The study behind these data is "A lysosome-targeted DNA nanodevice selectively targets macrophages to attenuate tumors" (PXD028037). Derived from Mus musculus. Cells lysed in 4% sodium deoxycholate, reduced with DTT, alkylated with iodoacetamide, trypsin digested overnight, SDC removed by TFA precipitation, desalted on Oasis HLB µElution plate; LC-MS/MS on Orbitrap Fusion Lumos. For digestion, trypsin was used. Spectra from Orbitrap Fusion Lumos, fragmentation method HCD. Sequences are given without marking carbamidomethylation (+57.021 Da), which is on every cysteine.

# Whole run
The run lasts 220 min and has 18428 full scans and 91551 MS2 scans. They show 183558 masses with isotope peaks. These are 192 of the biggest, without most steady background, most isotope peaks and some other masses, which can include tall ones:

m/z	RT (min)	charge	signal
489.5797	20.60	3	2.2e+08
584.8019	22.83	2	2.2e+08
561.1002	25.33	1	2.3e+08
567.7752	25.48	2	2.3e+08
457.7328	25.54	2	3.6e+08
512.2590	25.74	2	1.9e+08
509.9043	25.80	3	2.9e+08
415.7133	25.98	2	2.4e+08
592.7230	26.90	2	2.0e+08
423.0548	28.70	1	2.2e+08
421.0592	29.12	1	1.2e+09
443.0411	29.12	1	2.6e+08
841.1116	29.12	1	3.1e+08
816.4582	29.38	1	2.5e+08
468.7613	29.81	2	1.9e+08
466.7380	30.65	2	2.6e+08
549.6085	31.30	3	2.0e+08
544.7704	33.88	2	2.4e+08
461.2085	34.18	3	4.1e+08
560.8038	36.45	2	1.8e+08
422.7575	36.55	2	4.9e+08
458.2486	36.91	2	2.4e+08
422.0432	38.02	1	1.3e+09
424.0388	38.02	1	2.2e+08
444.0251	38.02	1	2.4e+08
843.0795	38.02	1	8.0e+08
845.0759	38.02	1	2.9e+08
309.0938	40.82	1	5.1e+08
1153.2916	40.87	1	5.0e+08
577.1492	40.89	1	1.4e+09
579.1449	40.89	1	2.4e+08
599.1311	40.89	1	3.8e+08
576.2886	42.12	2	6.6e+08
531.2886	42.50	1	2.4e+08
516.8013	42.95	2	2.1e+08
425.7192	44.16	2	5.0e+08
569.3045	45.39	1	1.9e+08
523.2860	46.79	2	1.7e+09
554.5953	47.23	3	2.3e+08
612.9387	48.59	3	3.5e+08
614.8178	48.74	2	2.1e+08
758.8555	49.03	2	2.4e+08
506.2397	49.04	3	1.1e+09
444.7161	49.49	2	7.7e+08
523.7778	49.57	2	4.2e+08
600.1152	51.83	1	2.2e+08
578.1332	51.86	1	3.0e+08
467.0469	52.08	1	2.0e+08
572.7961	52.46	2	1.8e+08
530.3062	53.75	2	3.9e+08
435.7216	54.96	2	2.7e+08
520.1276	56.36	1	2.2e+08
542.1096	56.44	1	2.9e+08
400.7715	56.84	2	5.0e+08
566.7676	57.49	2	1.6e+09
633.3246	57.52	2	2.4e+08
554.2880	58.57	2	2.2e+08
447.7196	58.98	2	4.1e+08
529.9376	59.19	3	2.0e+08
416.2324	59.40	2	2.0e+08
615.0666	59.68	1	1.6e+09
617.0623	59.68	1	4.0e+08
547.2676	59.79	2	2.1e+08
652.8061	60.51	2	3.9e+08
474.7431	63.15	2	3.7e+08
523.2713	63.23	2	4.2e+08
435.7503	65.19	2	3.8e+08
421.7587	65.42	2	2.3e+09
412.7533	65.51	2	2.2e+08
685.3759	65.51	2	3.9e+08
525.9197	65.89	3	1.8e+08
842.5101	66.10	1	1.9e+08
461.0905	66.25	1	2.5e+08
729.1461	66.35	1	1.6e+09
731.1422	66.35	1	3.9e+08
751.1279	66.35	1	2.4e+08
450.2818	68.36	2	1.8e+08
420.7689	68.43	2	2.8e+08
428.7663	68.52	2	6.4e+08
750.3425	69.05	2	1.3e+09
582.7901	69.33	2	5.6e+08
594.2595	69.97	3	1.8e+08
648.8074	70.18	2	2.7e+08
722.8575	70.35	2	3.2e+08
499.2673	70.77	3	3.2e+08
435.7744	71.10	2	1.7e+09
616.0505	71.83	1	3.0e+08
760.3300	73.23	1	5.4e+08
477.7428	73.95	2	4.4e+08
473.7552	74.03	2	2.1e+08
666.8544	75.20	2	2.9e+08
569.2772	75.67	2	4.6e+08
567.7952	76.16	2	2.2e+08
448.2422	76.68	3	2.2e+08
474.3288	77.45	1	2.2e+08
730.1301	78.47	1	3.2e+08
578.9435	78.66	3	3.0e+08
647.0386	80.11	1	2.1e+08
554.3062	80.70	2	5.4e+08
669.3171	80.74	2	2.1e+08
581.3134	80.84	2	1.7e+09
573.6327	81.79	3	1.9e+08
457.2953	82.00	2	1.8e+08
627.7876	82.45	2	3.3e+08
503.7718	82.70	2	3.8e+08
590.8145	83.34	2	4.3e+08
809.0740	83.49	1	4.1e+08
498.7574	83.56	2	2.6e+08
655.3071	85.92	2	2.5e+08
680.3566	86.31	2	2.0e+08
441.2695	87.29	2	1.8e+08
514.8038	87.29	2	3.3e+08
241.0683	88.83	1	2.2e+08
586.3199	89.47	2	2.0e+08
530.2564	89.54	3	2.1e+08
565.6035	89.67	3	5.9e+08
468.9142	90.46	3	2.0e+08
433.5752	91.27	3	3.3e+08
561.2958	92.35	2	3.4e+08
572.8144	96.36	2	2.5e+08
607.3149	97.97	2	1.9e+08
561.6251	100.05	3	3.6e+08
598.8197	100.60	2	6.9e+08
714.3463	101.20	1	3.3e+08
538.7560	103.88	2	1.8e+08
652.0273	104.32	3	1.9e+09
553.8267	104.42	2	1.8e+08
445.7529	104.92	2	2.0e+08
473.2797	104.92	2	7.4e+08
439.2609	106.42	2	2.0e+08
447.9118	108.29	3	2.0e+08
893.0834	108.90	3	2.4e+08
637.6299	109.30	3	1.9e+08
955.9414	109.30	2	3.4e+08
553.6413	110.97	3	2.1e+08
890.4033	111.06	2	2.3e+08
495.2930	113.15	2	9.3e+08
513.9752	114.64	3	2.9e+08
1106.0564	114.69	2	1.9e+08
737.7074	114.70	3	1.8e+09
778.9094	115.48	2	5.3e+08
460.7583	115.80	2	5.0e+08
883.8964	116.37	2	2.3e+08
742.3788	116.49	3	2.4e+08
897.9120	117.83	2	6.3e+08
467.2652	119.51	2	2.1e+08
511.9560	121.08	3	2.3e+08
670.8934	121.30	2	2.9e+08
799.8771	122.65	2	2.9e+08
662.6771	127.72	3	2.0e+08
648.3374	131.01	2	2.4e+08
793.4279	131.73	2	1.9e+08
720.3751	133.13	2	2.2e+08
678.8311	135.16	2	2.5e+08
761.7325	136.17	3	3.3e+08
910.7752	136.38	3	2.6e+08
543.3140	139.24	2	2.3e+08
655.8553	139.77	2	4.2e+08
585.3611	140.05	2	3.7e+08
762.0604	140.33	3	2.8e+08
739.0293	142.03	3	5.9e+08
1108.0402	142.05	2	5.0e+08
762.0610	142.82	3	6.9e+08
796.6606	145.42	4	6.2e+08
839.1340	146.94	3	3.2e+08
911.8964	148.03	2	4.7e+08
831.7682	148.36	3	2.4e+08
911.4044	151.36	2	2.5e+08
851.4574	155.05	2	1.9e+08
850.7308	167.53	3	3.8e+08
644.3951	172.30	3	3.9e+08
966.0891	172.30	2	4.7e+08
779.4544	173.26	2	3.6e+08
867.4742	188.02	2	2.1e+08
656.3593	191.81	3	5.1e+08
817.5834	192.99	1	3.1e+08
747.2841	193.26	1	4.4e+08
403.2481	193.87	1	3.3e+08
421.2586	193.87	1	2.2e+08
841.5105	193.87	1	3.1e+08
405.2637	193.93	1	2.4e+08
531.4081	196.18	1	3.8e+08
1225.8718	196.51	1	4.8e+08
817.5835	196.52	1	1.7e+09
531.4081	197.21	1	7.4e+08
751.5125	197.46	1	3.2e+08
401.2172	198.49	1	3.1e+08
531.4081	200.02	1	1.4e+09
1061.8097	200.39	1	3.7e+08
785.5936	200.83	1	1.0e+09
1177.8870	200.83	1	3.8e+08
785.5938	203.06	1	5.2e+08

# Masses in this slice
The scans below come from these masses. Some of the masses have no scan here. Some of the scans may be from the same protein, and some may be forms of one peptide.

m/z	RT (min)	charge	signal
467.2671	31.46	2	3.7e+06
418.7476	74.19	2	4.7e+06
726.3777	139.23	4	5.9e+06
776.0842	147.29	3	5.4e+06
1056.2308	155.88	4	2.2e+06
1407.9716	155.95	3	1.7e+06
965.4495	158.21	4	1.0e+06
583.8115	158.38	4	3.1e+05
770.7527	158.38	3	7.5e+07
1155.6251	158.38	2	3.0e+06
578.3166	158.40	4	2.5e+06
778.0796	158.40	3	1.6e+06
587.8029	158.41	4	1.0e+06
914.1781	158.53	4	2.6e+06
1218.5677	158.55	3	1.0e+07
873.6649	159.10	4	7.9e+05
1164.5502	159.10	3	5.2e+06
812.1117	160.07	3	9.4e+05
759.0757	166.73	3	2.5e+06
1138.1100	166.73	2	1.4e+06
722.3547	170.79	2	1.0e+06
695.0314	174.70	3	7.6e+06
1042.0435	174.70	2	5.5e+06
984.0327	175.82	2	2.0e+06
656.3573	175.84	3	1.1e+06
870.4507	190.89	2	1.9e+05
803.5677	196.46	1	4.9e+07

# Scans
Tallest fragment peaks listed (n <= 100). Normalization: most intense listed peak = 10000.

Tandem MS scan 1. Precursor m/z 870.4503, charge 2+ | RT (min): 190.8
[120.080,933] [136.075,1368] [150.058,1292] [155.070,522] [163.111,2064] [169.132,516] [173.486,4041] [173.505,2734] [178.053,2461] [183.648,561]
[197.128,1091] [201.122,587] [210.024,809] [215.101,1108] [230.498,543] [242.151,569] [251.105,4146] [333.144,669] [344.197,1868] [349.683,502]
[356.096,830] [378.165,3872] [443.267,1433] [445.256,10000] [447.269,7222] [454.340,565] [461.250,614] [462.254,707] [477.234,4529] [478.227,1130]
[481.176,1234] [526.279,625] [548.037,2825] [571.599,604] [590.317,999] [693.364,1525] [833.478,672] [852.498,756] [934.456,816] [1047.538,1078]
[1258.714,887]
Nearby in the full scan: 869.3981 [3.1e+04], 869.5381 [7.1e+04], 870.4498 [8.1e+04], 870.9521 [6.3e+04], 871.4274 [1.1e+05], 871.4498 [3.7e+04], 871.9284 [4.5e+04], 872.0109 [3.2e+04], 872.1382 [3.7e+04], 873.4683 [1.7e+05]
Peptide matches:
  DVYVITDQIPVFVTM (0.99)
Annotation:
  120.080 immonium F
  136.075 immonium Y
  150.058 y_1
  215.101 b_2
  251.105 y_2
  344.197 int PVF
  378.165 b_3
  443.267 int PVFV
  477.234 b_4
  590.317 b_5
  693.364 y_6
  934.456 b_8
  1047.538 b_9

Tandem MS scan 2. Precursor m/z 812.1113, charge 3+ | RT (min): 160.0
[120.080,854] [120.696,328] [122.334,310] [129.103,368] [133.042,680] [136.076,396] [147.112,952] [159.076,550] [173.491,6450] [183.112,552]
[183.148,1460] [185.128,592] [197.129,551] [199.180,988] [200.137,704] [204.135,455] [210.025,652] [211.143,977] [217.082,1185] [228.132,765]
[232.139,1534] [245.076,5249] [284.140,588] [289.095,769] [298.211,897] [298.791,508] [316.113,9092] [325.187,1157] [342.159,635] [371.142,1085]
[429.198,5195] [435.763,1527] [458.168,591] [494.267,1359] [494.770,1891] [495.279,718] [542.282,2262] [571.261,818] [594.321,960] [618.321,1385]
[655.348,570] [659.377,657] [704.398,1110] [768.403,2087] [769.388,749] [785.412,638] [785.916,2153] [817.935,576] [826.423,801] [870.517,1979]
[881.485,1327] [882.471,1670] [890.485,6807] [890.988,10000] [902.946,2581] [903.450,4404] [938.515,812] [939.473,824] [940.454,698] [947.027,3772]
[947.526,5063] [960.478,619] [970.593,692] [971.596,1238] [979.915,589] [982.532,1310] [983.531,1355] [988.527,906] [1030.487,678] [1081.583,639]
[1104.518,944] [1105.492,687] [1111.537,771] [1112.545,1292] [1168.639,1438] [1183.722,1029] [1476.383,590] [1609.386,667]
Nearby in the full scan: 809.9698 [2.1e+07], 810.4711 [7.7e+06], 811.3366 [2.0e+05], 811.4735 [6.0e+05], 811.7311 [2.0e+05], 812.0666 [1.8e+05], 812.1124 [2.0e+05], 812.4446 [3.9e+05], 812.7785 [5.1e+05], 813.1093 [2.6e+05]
Peptide matches:
  DEALILPINSSLSVTLHQDQLK (0.99)
Annotation:
  129.103 y_1-H2O
  147.112 y_1
  217.082 a_2
  245.076 b_2
  298.211 int ALI
  316.113 b_3
  325.187 int PIN
  429.198 b_4
  542.282 b_5
  768.403 y_6
  785.412 y_14(2+)
  881.485 y_7
  890.485 y_16(2+)
  890.988 y_16(2+)+i
  938.515 y_17-NH3(2+)
  947.027 y_17(2+)
  947.526 y_17(2+)+i
  982.532 y_8
  983.531 y_8+i
  1168.639 y_10

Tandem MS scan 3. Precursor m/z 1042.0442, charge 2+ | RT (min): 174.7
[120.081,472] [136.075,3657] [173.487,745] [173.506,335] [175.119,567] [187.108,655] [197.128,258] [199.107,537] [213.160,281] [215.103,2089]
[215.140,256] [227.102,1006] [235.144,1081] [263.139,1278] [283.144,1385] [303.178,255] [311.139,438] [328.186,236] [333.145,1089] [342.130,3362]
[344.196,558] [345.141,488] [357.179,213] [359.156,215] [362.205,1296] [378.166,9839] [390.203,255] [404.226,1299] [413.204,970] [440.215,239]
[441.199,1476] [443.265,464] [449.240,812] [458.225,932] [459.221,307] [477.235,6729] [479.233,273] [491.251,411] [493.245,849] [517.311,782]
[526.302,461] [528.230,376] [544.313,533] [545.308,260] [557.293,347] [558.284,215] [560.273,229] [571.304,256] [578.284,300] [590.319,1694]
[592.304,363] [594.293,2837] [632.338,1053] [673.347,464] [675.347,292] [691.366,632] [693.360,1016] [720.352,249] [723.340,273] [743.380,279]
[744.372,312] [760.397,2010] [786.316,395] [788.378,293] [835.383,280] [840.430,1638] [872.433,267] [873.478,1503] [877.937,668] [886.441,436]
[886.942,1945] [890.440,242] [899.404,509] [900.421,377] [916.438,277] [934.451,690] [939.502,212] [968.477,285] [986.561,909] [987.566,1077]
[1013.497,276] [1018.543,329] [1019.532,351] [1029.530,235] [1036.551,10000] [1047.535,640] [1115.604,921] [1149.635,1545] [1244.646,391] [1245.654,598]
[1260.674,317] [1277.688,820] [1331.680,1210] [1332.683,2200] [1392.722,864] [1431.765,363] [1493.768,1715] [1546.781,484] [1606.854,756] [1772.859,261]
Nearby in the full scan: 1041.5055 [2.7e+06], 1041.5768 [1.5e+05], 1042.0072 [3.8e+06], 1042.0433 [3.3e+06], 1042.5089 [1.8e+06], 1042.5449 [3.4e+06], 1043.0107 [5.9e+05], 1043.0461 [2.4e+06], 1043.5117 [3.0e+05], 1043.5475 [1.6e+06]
Against scan 1, this peptide measures about 343.19 Da heavier. The peaks in common include that scan's b_2, b_3, b_4, b_5, b_8 and b_9. Shifted by that mass: scan 1's y_1 to 493.245 (y_4 here), y_2 to 594.293 (y_5 here), y_6 to 1036.551 (y_9 here).
Peptide matches:
  DVYVITDQIPVFVTMSQK (0.99)
Annotation:
  120.081 immonium F
  136.075 immonium Y
  187.108 a_2
  197.128 int PV
  213.160 int VI
  215.103 b_2
  215.140 int IT
  235.144 int VY-CO
  263.139 int VY
  344.196 y_3-H2O
  345.141 int TDQ
  357.179 int DQI
  362.205 y_3
  378.166 b_3
  443.265 int PVFV
  449.240 a_4
  458.225 int ITDQ
  459.221 b_4-H2O
  477.235 b_4
  479.233 int FVTM
  493.245 y_4
  544.313 int PVFVT
  590.319 b_5
  594.293 y_5
  675.347 y_6-H2O
  691.366 b_6
  693.360 y_6
  788.378 b_7-H2O
  840.430 y_7
  916.438 b_8-H2O
  934.451 b_8
  939.502 y_8
  1018.543 y_9-H2O
  1019.532 y_9-NH3
  1029.530 b_9-H2O
  1036.551 y_9
  1047.535 b_9
  1149.635 y_10
  1260.674 y_11-NH3
  1277.688 y_11
  1392.722 y_12
  1493.768 y_13
  1606.854 y_14

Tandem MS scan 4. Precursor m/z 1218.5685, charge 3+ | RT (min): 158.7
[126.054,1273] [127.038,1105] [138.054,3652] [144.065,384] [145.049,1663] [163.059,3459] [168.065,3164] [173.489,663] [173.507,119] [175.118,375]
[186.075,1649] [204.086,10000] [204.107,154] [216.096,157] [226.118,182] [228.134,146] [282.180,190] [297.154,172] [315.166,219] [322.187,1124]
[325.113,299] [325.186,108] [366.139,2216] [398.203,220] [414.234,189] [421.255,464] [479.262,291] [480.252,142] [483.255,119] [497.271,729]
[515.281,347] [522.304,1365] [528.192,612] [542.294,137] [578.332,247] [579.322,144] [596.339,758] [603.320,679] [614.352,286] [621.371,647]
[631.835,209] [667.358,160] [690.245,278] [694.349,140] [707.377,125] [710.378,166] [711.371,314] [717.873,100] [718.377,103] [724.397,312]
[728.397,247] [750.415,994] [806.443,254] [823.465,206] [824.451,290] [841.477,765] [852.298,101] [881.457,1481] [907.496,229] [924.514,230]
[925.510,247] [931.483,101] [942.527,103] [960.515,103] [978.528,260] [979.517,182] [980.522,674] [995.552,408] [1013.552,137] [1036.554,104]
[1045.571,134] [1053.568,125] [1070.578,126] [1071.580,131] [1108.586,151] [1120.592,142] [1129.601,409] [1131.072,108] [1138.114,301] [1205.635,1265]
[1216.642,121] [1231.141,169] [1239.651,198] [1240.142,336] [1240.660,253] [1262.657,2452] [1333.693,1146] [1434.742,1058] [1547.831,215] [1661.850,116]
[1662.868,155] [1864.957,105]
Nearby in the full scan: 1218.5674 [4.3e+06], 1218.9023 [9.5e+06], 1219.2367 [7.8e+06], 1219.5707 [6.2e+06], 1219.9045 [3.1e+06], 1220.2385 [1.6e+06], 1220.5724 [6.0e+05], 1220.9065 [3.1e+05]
Peptide matches:
  VSINTVN[Glycan:HexNAc2Hex6]LTAGPQVMEVTVFR (0.90)
Annotation:
  138.054 oxonium HexNAc fragment
  144.065 oxonium HexNAc fragment
  168.065 oxonium HexNAc-2H2O
  175.118 y_1
  186.075 oxonium HexNAc-H2O
  204.086 oxonium HexNAc
  216.096 int NT
  226.118 int PQ
  228.134 int IN
  282.180 b_3-H2O
  297.154 int SIN-H2O
  315.166 int SIN
  322.187 y_2
  325.186 int PQV
  366.139 oxonium HexHexNAc
  414.234 b_4
  421.255 y_3
  497.271 b_5-H2O
  515.281 b_5
  522.304 y_4
  528.192 oxonium Hex2HexNAc
  596.339 b_6-H2O
  603.320 y_10(2+)
  614.352 b_6
  621.371 y_5
  631.835 y_11(2+)
  710.378 b_7-H2O
  711.371 b_7-NH3
  717.873 y_13(2+)
  718.377 y_13(2+)+i
  728.397 b_7
  750.415 y_6
  823.465 b_8-H2O
  824.451 b_8-NH3
  841.477 b_8
  881.457 y_7
  924.514 b_9-H2O
  925.510 b_9-H2O+i
  942.527 b_9
  979.517 y_18-H2O(2+)
  980.522 y_8
  995.552 b_10-H2O
  1013.552 b_10
  1036.554 y_19-NH3(2+)
  1053.568 b_11-NH3
  1070.578 b_11
  1071.580 b_11+i
  1108.586 y_9
  1138.114 Y0(2+)
  1205.635 y_10
  1239.651 Y1(2+)
  1240.142 Y1(2+)+i
  1262.657 y_11
  1333.693 y_12
  1434.742 y_13
  1547.831 y_14

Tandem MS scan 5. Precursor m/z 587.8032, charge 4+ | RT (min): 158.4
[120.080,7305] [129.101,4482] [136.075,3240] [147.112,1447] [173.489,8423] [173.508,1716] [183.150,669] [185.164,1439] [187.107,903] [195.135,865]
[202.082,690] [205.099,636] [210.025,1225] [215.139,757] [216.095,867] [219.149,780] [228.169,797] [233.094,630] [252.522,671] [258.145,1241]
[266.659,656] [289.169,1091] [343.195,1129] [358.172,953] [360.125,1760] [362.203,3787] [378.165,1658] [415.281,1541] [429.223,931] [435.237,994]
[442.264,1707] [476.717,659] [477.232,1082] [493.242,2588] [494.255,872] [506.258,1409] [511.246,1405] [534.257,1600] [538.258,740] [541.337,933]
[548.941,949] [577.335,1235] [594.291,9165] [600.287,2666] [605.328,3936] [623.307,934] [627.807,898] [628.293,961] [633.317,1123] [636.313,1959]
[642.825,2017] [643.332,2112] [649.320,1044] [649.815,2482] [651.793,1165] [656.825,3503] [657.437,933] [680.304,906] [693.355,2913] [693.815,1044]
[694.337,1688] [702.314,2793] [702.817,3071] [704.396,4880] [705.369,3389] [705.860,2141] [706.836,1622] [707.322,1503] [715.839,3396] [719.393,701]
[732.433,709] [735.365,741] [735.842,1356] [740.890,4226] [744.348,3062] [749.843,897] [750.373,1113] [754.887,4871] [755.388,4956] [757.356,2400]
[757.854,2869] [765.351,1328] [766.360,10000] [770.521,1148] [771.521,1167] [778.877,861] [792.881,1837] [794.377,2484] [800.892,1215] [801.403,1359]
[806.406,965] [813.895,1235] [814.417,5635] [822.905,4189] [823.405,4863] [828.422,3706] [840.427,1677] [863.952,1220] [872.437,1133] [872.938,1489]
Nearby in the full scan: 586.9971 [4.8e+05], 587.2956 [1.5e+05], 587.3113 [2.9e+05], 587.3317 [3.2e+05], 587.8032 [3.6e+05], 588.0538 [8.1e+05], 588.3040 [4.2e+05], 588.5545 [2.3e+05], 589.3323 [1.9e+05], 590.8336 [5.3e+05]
Relative to scan 3, this peptide measures about 265.11 Da heavier. The peaks in common include scan 3's y_3, y_4, y_5, y_6 and y_7.
Peptide matches:
  VKDVYVITDQIPVFVTMSQK + a calcium ion in place of two protons (+37.947 Da) (site open) (0.90)
Annotation:
  120.080 immonium F
  129.101 y_1-H2O
  136.075 immonium Y
  147.112 y_1
  205.099 int TM-CO
  215.139 int IT
  216.095 int SQ
  228.169 b_2
  233.094 int TM
  258.145 y_2-NH3
  343.195 b_3
  362.203 y_3
  378.165 int DVY
  442.264 b_4
  477.232 int DVYV
  493.242 y_4
  506.258 int KDVY
  577.335 a_5
  594.291 y_5
  600.287 b_10(2+)
  605.328 b_5
  656.825 b_11(2+)
  693.355 y_6
  704.396 b_6
  706.836 y_12-H2O(2+)
  707.322 y_12-NH3(2+)
  715.839 y_12(2+)
  750.373 y_19(3+)
  754.887 b_13(2+)
  755.388 b_13(2+)+i
  757.356 y_13-H2O(2+)
  757.854 y_13-NH3(2+)
  766.360 y_13(2+)
  813.895 y_14-H2O(2+)
  822.905 y_14(2+)
  823.405 y_7-NH3
  828.422 b_14(2+)
  840.427 y_7
  872.437 y_15(2+)
  872.938 y_15(2+)+i

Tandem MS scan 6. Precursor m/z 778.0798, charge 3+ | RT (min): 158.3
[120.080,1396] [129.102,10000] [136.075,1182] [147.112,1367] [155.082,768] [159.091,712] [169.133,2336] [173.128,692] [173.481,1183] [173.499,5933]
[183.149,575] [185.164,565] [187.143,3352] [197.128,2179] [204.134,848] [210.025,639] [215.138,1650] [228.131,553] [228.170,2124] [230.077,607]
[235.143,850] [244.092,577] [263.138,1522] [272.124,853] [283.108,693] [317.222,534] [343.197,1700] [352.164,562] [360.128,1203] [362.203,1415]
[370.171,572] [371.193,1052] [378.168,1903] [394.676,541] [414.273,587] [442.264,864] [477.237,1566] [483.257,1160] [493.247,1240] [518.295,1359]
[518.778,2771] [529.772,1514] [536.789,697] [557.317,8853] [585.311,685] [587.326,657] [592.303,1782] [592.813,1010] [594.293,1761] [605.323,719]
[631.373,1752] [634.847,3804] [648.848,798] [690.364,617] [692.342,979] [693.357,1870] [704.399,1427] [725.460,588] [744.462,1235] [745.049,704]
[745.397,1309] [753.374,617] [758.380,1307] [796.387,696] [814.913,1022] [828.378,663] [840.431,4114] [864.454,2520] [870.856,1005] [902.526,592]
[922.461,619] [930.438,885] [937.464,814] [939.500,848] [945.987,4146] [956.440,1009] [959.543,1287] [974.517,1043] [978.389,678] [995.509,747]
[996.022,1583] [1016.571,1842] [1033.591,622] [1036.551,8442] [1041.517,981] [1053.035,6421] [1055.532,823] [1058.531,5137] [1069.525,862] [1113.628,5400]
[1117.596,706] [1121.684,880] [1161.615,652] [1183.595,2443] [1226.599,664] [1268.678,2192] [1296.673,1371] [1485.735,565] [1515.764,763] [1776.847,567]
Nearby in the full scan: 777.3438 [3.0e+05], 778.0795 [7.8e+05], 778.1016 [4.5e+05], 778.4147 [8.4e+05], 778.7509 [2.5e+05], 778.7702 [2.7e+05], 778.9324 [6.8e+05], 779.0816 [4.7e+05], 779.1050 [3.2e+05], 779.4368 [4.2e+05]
Relative to scan 5, the neutral mass is about 15.97 Da lighter. Recurring here: scan 5's b_5, b_6, y_1, y_3, y_4, y_5, y_6 and y_7. Shifted by that mass, divided by the ion's charge: that scan's b_10(2+) to 592.303, b_11(2+) to 648.848, y_13(2+) to 758.380, y_14(2+) to 814.913, y_15(2+) to 864.454.
Peptide matches:
  VKDVYVITDQIPVFVTMSQK with a sodium ion in place of a proton (+21.982 Da) (unlocalised) (0.90)
Annotation:
  120.080 immonium F
  129.102 y_1-H2O
  136.075 immonium Y
  147.112 y_1
  228.170 b_2
  343.197 b_3
  362.203 y_3
  378.168 int DVY
  414.273 a_4
  442.264 b_4
  477.237 int DVYV
  493.247 y_4
  518.778 y_9(2+)
  587.326 b_5-H2O
  592.303 b_10(2+)
  594.293 y_5
  605.323 b_5
  648.848 b_11(2+)
  693.357 y_6
  704.399 b_6
  758.380 y_13(2+)
  814.913 y_14(2+)
  840.431 y_7
  864.454 y_15(2+)
  922.461 y_8-NH3
  937.464 y_16-NH3(2+)
  939.500 y_8
  945.987 y_16(2+)
  995.509 y_17(2+)
  1036.551 y_9
  1053.035 y_18(2+)
  1055.532 b_9
  1183.595 b_10
  1268.678 a_11
  1296.673 b_11
  1515.764 y_13

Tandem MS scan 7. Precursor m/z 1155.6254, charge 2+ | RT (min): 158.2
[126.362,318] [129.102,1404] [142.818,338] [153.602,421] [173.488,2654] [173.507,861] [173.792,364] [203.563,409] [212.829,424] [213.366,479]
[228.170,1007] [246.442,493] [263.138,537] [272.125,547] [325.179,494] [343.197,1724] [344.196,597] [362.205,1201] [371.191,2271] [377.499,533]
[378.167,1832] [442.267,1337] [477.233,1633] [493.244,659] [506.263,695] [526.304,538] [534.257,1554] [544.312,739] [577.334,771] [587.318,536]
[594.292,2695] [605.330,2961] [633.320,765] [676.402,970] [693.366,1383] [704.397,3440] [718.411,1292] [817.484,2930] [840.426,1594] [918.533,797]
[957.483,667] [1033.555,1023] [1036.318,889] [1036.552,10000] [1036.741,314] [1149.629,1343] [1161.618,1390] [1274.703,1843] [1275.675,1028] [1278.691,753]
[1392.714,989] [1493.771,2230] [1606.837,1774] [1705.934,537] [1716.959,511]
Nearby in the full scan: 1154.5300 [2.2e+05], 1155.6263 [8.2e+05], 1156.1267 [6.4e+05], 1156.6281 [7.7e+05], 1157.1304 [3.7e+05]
Compared with scan 6, the neutral mass is about 21.98 Da lighter. Recurring here: that scan's b_5, b_6, y_3, y_4, y_5, y_6, y_7 and y_9. Moved by the same mass: scan 6's b_9 to 1033.555, b_10 to 1161.618, b_11 to 1274.703, y_13 to 1493.771.
Peptide matches:
  VKDVYVITDQIPVFVTMSQK (0.99)
Annotation:
  129.102 y_1-H2O
  228.170 b_2
  263.138 int VY
  343.197 b_3
  344.196 y_3-H2O
  362.205 y_3
  378.167 int DVY
  442.267 b_4
  477.233 int DVYV
  493.244 y_4
  506.263 int KDVY
  544.312 int PVFVT
  577.334 a_5
  587.318 b_5-H2O
  594.292 y_5
  605.330 b_5
  676.402 a_6
  693.366 y_6
  704.397 b_6
  817.484 b_7
  840.426 y_7
  918.533 b_8
  1033.555 b_9
  1036.552 y_9
  1149.629 y_10
  1161.618 b_10
  1274.703 b_11
  1392.714 y_12
  1493.771 y_13
  1606.837 y_14
  1705.934 y_15
  1716.959 b_15

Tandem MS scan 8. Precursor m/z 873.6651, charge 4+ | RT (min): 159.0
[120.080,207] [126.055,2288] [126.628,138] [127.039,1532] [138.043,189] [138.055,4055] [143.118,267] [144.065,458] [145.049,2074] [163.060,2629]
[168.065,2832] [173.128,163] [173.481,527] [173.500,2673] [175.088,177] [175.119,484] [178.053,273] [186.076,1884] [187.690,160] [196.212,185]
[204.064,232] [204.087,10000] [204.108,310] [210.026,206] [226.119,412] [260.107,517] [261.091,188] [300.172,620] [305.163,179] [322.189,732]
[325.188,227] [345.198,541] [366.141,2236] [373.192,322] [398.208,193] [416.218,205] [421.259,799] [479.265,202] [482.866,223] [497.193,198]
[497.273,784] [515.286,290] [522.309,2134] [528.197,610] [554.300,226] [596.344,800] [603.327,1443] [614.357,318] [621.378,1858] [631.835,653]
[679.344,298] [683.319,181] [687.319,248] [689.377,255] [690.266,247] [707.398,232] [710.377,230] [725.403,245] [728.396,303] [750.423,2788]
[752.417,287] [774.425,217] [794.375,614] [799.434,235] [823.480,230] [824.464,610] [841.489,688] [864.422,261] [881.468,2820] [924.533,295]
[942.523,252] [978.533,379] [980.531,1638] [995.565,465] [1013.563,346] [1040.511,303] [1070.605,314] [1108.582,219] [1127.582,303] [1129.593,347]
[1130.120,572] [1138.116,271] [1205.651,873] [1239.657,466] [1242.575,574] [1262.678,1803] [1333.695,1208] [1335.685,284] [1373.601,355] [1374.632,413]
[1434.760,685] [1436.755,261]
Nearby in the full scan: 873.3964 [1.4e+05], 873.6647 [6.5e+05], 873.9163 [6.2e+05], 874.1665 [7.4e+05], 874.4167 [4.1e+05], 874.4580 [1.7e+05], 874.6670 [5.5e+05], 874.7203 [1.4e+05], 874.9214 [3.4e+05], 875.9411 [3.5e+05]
Peptide matches:
  VSINTVN[Glycan:HexNAc2Hex5]LTAGPQVMEVTVFR (0.90)
Annotation:
  120.080 immonium F
  138.055 oxonium HexNAc fragment
  144.065 oxonium HexNAc fragment
  168.065 oxonium HexNAc-2H2O
  175.119 y_1
  186.076 oxonium HexNAc-H2O
  204.087 oxonium HexNAc
  226.119 int PQ
  261.091 int ME
  305.163 y_2-NH3
  322.189 y_2
  325.188 int PQV
  366.141 oxonium HexHexNAc
  416.218 int SINT
  421.259 y_3
  497.273 b_5-H2O
  515.286 b_5
  522.309 y_4
  528.197 oxonium Hex2HexNAc
  596.344 b_6-H2O
  603.327 y_10(2+)
  614.357 b_6
  621.378 y_5
  631.835 y_11(2+)
  710.377 b_7-H2O
  728.396 b_7
  750.423 y_6
  774.425 y_14(2+)
  823.480 b_8-H2O
  824.464 b_8-NH3
  841.489 b_8
  864.422 y_7-NH3
  881.468 y_7
  924.533 b_9-H2O
  942.523 b_9
  980.531 y_8
  995.565 b_10-H2O
  1013.563 b_10
  1108.582 y_9
  1138.116 Y0(2+)
  1205.651 y_10
  1239.657 Y1(2+)
  1262.678 y_11
  1333.695 y_12
  1434.760 y_13

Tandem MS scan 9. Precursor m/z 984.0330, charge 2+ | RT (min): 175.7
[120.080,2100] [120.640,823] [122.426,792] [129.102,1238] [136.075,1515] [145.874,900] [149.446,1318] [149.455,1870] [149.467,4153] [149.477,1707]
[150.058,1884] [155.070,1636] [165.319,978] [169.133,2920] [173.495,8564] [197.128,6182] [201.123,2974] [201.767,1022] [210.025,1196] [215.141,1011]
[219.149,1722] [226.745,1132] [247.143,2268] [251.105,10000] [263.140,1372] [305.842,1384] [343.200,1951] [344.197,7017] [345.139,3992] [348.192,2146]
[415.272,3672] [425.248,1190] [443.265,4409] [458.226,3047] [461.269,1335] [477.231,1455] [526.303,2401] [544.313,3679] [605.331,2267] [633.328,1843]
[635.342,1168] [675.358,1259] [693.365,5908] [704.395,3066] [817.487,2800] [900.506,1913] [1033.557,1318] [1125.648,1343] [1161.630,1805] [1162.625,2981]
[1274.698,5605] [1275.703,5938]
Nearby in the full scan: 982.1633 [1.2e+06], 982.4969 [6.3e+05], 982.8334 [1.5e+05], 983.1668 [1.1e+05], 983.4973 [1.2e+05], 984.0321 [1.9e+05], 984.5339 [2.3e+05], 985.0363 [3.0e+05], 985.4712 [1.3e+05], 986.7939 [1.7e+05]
Relative to scan 1, this peptide measures about 227.17 Da heavier. Shared peaks include that scan's y_1, y_2 and y_6. Shifted by that mass: that scan's b_3 to 605.331 (b_5 here), b_4 to 704.395 (b_6 here), b_5 to 817.487 (b_7 here), b_8 to 1161.630 (b_10 here), b_9 to 1274.698 (b_11 here).
Peptide matches:
  VKDVYVITDQIPVFVTM (0.99)
Annotation:
  120.080 immonium F
  136.075 immonium Y
  150.058 y_1
  251.105 y_2
  343.200 b_3
  344.197 int PVF
  345.139 int TDQ
  348.192 int FVT
  425.248 b_4-NH3
  443.265 int PVFV
  458.226 int ITDQ
  477.231 int DVYV
  544.313 int PVFVT
  605.331 b_5
  675.358 y_6-H2O
  693.365 y_6
  704.395 b_6
  817.487 b_7
  900.506 b_8-H2O
  1033.557 b_9
  1161.630 b_10
  1274.698 b_11
  1275.703 b_11+i

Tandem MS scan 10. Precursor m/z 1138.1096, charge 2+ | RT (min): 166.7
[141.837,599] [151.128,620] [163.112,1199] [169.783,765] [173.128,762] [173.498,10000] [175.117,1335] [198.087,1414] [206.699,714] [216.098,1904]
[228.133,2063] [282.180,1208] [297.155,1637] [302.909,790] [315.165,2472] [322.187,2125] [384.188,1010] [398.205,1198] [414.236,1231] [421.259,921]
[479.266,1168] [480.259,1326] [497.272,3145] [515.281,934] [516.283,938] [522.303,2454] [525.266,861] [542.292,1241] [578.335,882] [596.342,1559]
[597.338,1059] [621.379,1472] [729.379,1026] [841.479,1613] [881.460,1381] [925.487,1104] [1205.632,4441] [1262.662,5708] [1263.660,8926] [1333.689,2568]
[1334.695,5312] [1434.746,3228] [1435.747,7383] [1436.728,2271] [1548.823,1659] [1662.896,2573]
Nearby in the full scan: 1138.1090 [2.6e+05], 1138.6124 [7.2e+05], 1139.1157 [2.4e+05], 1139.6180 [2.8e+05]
Peptide matches:
  VSINTVNLTAGPQVMEVTVFR (0.99)
Annotation:
  175.117 y_1
  282.180 b_3-H2O
  297.155 int SIN-H2O
  315.165 int SIN
  322.187 y_2
  414.236 b_4
  421.259 y_3
  497.272 b_5-H2O
  515.281 b_5
  522.303 y_4
  596.342 b_6-H2O
  621.379 y_5
  841.479 b_8
  881.460 y_7
  925.487 b_9-NH3
  1205.632 y_10
  1262.662 y_11
  1333.689 y_12
  1434.746 y_13

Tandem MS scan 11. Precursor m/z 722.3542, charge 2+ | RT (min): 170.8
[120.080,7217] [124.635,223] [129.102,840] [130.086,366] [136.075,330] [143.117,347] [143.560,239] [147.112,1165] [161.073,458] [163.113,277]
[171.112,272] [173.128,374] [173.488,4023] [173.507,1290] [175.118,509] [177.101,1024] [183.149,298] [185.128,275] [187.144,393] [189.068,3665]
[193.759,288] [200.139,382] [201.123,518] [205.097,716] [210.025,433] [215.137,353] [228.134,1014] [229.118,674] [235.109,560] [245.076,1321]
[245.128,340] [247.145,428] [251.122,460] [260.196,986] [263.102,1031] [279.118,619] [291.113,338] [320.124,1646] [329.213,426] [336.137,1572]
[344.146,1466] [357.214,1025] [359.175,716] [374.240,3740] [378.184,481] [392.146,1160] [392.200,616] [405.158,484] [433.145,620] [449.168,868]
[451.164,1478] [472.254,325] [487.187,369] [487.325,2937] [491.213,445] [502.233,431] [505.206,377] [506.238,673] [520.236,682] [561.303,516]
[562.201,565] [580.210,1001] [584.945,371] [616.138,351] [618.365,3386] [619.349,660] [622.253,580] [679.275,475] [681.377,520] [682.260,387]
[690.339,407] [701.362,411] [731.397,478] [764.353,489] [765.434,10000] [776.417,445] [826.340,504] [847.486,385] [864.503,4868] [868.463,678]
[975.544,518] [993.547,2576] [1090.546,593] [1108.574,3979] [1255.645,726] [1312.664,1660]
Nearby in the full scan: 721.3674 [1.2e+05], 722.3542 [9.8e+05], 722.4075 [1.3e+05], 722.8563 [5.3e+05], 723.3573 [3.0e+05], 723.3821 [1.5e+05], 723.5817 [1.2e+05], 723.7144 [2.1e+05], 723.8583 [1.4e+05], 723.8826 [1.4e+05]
Peptide matches:
  MGFDEVFMINLK (0.99)
Annotation:
  120.080 immonium F
  129.102 y_1-H2O
  130.086 y_1-NH3
  147.112 y_1
  161.073 a_2
  177.101 int GF-CO
  189.068 b_2
  200.139 int IN-CO
  201.123 int EV-CO
  205.097 int GF
  228.134 int IN
  229.118 int EV
  235.109 int FD-CO
  245.076 int DE
  247.145 int VF
  251.122 int FM-CO
  260.196 y_2
  263.102 int FD
  279.118 int FM
  320.124 int GFD
  336.137 b_3
  344.146 int DEV
  357.214 y_3-NH3
  359.175 int MIN
  374.240 y_3
  378.184 int VFM
  392.146 int FDE
  392.200 int FMI
  449.168 int GFDE
  451.164 b_4
  487.325 y_4
  491.213 int FDEV
  562.201 b_5-H2O
  580.210 b_5
  618.365 y_5
  679.275 b_6
  765.434 y_6
  826.340 b_7
  847.486 y_7-NH3
  864.503 y_7
  975.544 y_8-H2O
  993.547 y_8
  1090.546 y_9-H2O
  1108.574 y_9
  1255.645 y_10
  1312.664 y_11

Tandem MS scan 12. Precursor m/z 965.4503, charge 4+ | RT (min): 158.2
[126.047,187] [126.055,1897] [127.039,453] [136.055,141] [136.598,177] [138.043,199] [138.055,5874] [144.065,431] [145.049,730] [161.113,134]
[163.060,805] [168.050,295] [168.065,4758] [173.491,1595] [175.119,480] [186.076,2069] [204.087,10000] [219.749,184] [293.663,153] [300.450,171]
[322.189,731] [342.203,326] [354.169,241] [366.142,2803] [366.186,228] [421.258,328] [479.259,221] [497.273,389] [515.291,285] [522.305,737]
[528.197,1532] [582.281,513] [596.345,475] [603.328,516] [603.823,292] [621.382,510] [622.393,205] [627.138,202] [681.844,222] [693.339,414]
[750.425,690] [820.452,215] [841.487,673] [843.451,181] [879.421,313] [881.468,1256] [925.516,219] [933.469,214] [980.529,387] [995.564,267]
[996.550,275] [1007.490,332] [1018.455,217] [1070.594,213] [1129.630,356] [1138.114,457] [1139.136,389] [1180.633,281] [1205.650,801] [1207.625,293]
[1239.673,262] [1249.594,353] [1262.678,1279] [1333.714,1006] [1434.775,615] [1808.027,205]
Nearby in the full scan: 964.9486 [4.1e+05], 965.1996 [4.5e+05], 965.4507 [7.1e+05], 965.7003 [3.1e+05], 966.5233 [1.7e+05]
Peptide matches:
  VSINTVN[Glycan:HexNAc3Hex6]LTAGPQVMEVTVFR selected as M+2 (0.90)
Annotation:
  138.055 oxonium HexNAc fragment
  144.065 oxonium HexNAc fragment
  168.065 oxonium HexNAc-2H2O
  175.119 y_1
  186.076 oxonium HexNAc-H2O
  204.087 oxonium HexNAc
  322.189 y_2
  366.142 oxonium HexHexNAc
  421.258 y_3
  497.273 b_5-H2O
  515.291 b_5
  522.305 y_4
  528.197 oxonium Hex2HexNAc
  596.345 b_6-H2O
  603.328 y_10(2+)
  621.382 y_5
  750.425 y_6
  841.487 b_8
  881.468 y_7
  925.516 b_9-NH3
  980.529 y_8
  995.564 b_10-H2O
  996.550 b_10-NH3
  1070.594 b_11
  1138.114 Y0(2+)
  1205.650 y_10
  1239.673 Y1(2+)
  1262.678 y_11
  1333.714 y_12

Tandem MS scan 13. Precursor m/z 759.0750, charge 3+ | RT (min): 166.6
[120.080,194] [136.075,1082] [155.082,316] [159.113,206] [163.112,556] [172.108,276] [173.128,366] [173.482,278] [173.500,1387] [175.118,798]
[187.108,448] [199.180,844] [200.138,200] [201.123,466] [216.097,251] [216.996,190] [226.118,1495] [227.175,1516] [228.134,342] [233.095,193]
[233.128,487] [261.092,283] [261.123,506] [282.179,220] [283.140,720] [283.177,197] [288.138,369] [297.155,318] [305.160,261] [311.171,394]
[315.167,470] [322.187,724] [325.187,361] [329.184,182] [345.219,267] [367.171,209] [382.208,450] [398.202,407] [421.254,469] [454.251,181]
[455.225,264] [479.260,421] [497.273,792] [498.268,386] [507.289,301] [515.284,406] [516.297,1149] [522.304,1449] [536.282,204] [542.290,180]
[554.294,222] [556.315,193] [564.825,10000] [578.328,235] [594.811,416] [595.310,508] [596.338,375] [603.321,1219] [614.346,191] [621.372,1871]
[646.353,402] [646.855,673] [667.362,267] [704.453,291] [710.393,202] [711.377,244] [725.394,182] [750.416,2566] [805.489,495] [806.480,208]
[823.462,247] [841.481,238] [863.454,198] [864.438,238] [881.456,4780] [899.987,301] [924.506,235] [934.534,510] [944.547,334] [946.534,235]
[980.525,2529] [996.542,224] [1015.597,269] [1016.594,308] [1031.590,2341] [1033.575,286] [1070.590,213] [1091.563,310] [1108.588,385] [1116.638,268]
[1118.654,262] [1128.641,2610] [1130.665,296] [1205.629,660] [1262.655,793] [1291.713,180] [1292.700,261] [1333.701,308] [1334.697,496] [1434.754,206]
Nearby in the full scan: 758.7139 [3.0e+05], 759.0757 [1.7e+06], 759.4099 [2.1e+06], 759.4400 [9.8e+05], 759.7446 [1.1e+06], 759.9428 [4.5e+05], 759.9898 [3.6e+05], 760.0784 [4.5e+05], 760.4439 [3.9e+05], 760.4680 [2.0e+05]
The same neutral mass as scan 10, in a different charge state and at about the same time. Shared peaks include that scan's y_3, y_4, y_5, y_7, y_10, y_11, y_12 and y_13.
Peptide matches:
  VSINTVNLTAGPQVMEVTVFR (0.99)
Annotation:
  120.080 immonium F
  159.113 a_2
  175.118 y_1
  187.108 b_2
  226.118 int AGP
  282.179 b_3-H2O
  283.140 int GPQ
  297.155 int SIN-H2O
  305.160 y_2-NH3
  311.171 int INT-H2O
  315.167 int SIN
  322.187 y_2
  325.187 int PQV
  329.184 int INT
  382.208 int GPQV
  421.254 y_3
  497.273 b_5-H2O
  515.284 b_5
  522.304 y_4
  594.811 y_10-NH3(2+)
  595.310 y_10-NH3(2+)+i
  596.338 b_6-H2O
  603.321 y_10(2+)
  614.346 b_6
  621.372 y_5
  667.362 y_12(2+)
  710.393 b_7-H2O
  711.377 b_7-NH3
  750.416 y_6
  823.462 b_8-H2O
  841.481 b_8
  863.454 y_7-H2O
  864.438 y_7-NH3
  881.456 y_7
  924.506 b_9-H2O
  980.525 y_8
  996.542 b_10-NH3
  1070.590 b_11
  1091.563 y_9-NH3
  1108.588 y_9
  1205.629 y_10
  1262.655 y_11
  1333.701 y_12
  1334.697 y_12+i
  1434.754 y_13
Another precursor seems to contribute: LLYPPETGLFLVR, 2+, precursor 759.44. Ions: b_2 227.175, y_7 805.489, y_8 934.534, y_9 1031.590, y_10 1128.641, y_11 1291.713

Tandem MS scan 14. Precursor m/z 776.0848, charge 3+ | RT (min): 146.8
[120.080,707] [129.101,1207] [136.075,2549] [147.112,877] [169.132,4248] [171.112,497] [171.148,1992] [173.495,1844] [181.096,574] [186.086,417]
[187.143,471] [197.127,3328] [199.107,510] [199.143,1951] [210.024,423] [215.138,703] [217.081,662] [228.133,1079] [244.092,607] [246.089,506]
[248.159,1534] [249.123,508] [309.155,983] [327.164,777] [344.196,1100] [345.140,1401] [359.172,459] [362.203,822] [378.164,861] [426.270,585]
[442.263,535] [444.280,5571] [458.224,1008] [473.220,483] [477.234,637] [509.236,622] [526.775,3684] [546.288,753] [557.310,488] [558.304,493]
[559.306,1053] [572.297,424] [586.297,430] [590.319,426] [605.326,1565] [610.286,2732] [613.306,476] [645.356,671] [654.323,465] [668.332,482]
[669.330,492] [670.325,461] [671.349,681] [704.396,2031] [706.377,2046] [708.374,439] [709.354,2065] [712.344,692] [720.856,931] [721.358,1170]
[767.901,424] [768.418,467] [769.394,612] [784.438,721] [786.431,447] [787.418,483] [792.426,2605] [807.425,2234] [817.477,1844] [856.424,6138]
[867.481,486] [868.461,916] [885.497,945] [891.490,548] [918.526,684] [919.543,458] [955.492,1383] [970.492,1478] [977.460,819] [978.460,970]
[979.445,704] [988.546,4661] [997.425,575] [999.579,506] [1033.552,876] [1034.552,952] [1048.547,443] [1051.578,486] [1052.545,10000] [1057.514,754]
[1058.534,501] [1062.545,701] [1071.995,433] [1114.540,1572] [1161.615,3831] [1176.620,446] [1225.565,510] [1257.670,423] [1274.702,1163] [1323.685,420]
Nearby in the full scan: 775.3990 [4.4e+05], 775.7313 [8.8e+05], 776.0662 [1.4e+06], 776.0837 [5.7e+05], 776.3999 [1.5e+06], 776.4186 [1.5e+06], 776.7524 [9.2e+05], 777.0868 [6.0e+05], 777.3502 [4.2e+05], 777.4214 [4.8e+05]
Relative to scan 7, the neutral mass is about 16.00 Da heavier. Shared peaks include that scan's b_5, b_6, b_7, b_8, b_9, b_10, b_11 and y_3. Shifted by that mass: scan 7's y_4 to 509.236, y_5 to 610.286, y_6 to 709.354, y_7 to 856.424, y_9 to 1052.545.
Peptide matches:
  VKDVYVITDQIPVFVTM[Oxidation]SQK (0.99)
Annotation:
  120.080 immonium F
  129.101 y_1-H2O
  136.075 immonium Y
  147.112 y_1
  344.196 y_3-H2O
  345.140 int TDQ
  362.203 y_3
  378.164 int DVY
  442.263 b_4
  458.224 int ITDQ
  477.234 int DVYV
  509.236 y_4
  526.775 y_9(2+)
  546.288 y_5-CH4SO
  572.297 b_10-H2O(2+)
  605.326 b_5
  610.286 y_5
  645.356 y_6-CH4SO
  704.396 b_6
  709.354 y_6
  792.426 y_7-CH4SO
  817.477 b_7
  856.424 y_7
  891.490 y_8-CH4SO
  918.526 b_8
  955.492 y_8
  988.546 y_9-CH4SO
  1033.552 b_9
  1034.552 b_9+i
  1052.545 y_9
  1161.615 b_10
  1257.670 b_11-NH3
  1274.702 b_11

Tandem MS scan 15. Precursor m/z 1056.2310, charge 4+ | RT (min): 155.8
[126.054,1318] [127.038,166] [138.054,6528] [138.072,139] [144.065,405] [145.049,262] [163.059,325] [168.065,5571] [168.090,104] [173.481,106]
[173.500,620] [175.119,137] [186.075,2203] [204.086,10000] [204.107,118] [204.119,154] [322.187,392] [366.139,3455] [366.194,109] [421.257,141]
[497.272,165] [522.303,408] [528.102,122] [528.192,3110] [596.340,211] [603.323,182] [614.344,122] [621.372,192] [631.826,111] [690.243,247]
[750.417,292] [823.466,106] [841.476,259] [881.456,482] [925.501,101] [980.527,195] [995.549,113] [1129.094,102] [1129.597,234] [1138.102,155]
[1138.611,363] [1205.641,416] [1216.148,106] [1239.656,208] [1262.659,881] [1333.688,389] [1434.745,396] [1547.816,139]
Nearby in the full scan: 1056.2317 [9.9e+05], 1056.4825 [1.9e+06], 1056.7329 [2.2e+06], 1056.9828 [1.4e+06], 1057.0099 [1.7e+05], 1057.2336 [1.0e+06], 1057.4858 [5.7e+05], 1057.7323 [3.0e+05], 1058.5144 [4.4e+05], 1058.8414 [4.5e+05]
Peptide matches:
  VSINTVN[Glycan:HexNAc4Hex7]LTAGPQVMEVTVFR (0.90)
Annotation:
  138.054 oxonium HexNAc fragment
  144.065 oxonium HexNAc fragment
  168.065 oxonium HexNAc-2H2O
  175.119 y_1
  186.075 oxonium HexNAc-H2O
  204.086 oxonium HexNAc
  322.187 y_2
  366.139 oxonium HexHexNAc
  421.257 y_3
  497.272 b_5-H2O
  522.303 y_4
  528.192 oxonium Hex2HexNAc
  596.340 b_6-H2O
  603.323 y_10(2+)
  614.344 b_6
  621.372 y_5
  631.826 y_11(2+)
  750.417 y_6
  823.466 b_8-H2O
  841.476 b_8
  881.456 y_7
  925.501 b_9-NH3
  980.527 y_8
  995.549 b_10-H2O
  1138.102 Y0(2+)
  1138.611 Y0(2+)+i
  1205.641 y_10
  1239.656 Y1(2+)
  1262.659 y_11
  1333.688 y_12
  1434.745 y_13
  1547.816 y_14

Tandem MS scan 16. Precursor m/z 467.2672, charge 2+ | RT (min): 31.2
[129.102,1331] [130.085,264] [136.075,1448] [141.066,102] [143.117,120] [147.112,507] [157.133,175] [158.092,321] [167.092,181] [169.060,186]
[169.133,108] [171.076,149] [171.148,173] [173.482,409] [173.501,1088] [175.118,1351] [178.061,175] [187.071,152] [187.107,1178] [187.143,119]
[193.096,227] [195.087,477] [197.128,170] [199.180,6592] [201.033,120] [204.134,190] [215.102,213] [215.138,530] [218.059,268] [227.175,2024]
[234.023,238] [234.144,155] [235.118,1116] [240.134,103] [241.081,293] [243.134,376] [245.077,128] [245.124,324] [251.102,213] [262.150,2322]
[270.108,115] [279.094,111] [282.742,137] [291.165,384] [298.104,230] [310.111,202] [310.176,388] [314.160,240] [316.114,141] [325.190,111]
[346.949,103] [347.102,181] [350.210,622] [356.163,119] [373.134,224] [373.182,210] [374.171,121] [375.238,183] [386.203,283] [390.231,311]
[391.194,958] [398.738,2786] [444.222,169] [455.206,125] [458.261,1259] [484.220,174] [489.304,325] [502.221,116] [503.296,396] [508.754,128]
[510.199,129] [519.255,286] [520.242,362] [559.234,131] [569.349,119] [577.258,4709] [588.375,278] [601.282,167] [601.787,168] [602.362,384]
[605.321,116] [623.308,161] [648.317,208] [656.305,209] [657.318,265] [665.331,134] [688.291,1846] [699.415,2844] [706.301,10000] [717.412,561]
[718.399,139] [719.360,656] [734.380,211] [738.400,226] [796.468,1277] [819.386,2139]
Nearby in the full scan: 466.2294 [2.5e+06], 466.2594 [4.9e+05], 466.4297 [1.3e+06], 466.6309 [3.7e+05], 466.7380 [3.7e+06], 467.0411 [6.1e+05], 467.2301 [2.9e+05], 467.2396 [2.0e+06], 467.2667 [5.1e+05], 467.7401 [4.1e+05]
Peptide matches:
  HPPVQLSR (0.99)
Annotation:
  158.092 y_1-NH3
  175.118 y_1
  235.118 b_2
  245.124 y_2-NH3
  262.150 y_2
  314.160 b_3-H2O
  325.190 int PVQ
  350.210 y_6(2+)
  375.238 y_3
  390.231 y_7-NH3(2+)
  398.738 y_7(2+)
  458.261 precursor-H2O(2+)
  503.296 y_4
  602.362 y_5
  699.415 y_6
  796.468 y_7

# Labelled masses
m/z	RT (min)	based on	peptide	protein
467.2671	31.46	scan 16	HPPVQLSR	Colgalt1
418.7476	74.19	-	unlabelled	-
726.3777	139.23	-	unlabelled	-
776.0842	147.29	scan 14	VKDVYVITDQIPVFVTM[Oxidation]SQK	Gpnmb
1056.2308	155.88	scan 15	VSINTVN[Glycan:HexNAc4Hex7]LTAGPQVMEVTVFR	Gpnmb
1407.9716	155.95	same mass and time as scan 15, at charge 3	VSINTVN[Glycan:HexNAc4Hex7]LTAGPQVMEVTVFR	Gpnmb
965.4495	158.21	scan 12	VSINTVN[Glycan:HexNAc3Hex6]LTAGPQVMEVTVFR selected as M+2	Gpnmb
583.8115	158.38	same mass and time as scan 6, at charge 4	VKDVYVITDQIPVFVTMSQK plus a sodium ion in place of a proton (+21.982 Da), site not determined	Gpnmb
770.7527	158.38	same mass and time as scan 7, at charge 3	VKDVYVITDQIPVFVTMSQK	Gpnmb
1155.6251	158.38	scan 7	VKDVYVITDQIPVFVTMSQK	Gpnmb
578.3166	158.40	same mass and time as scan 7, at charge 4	VKDVYVITDQIPVFVTMSQK	Gpnmb
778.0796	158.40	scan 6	VKDVYVITDQIPVFVTMSQK with a sodium ion in place of a proton (+21.982 Da) (unlocalised)	Gpnmb
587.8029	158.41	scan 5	VKDVYVITDQIPVFVTMSQK with a calcium ion in place of two protons (+37.947 Da) (unlocalised)	Gpnmb
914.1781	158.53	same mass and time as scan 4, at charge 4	VSINTVN[Glycan:HexNAc2Hex6]LTAGPQVMEVTVFR	Gpnmb
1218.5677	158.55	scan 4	VSINTVN[Glycan:HexNAc2Hex6]LTAGPQVMEVTVFR	Gpnmb
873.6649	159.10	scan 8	VSINTVN[Glycan:HexNAc2Hex5]LTAGPQVMEVTVFR	Gpnmb
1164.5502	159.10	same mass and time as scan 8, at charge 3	VSINTVN[Glycan:HexNAc2Hex5]LTAGPQVMEVTVFR	Gpnmb
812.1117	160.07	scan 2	DEALILPINSSLSVTLHQDQLK	Mvd
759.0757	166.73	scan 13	VSINTVNLTAGPQVMEVTVFR	Gpnmb
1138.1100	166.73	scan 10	VSINTVNLTAGPQVMEVTVFR	Gpnmb
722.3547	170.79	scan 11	MGFDEVFMINLK	Colgalt1
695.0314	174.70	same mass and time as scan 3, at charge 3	DVYVITDQIPVFVTMSQK	Gpnmb
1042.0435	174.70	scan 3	DVYVITDQIPVFVTMSQK	Gpnmb
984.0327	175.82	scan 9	VKDVYVITDQIPVFVTM	Gpnmb
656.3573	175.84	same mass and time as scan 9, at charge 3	VKDVYVITDQIPVFVTM	Gpnmb
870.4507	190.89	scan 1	DVYVITDQIPVFVTM	Gpnmb
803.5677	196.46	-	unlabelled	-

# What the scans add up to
- Scans 1, 3, 4, 5, 6, 7, 8, 9, 10, 12, 13, 14 and 15: 5 peptides of Transmembrane glycoprotein NMB (Gpnmb, Q99P91). These scans cover residues 194-214 and 226-245 of its 574 residues.
- Scans 11 and 16: 2 peptides of Procollagen galactosyltransferase 1 (Colgalt1, Q8K297). These scans cover residues 314-321 and 333-344 of its 617 residues.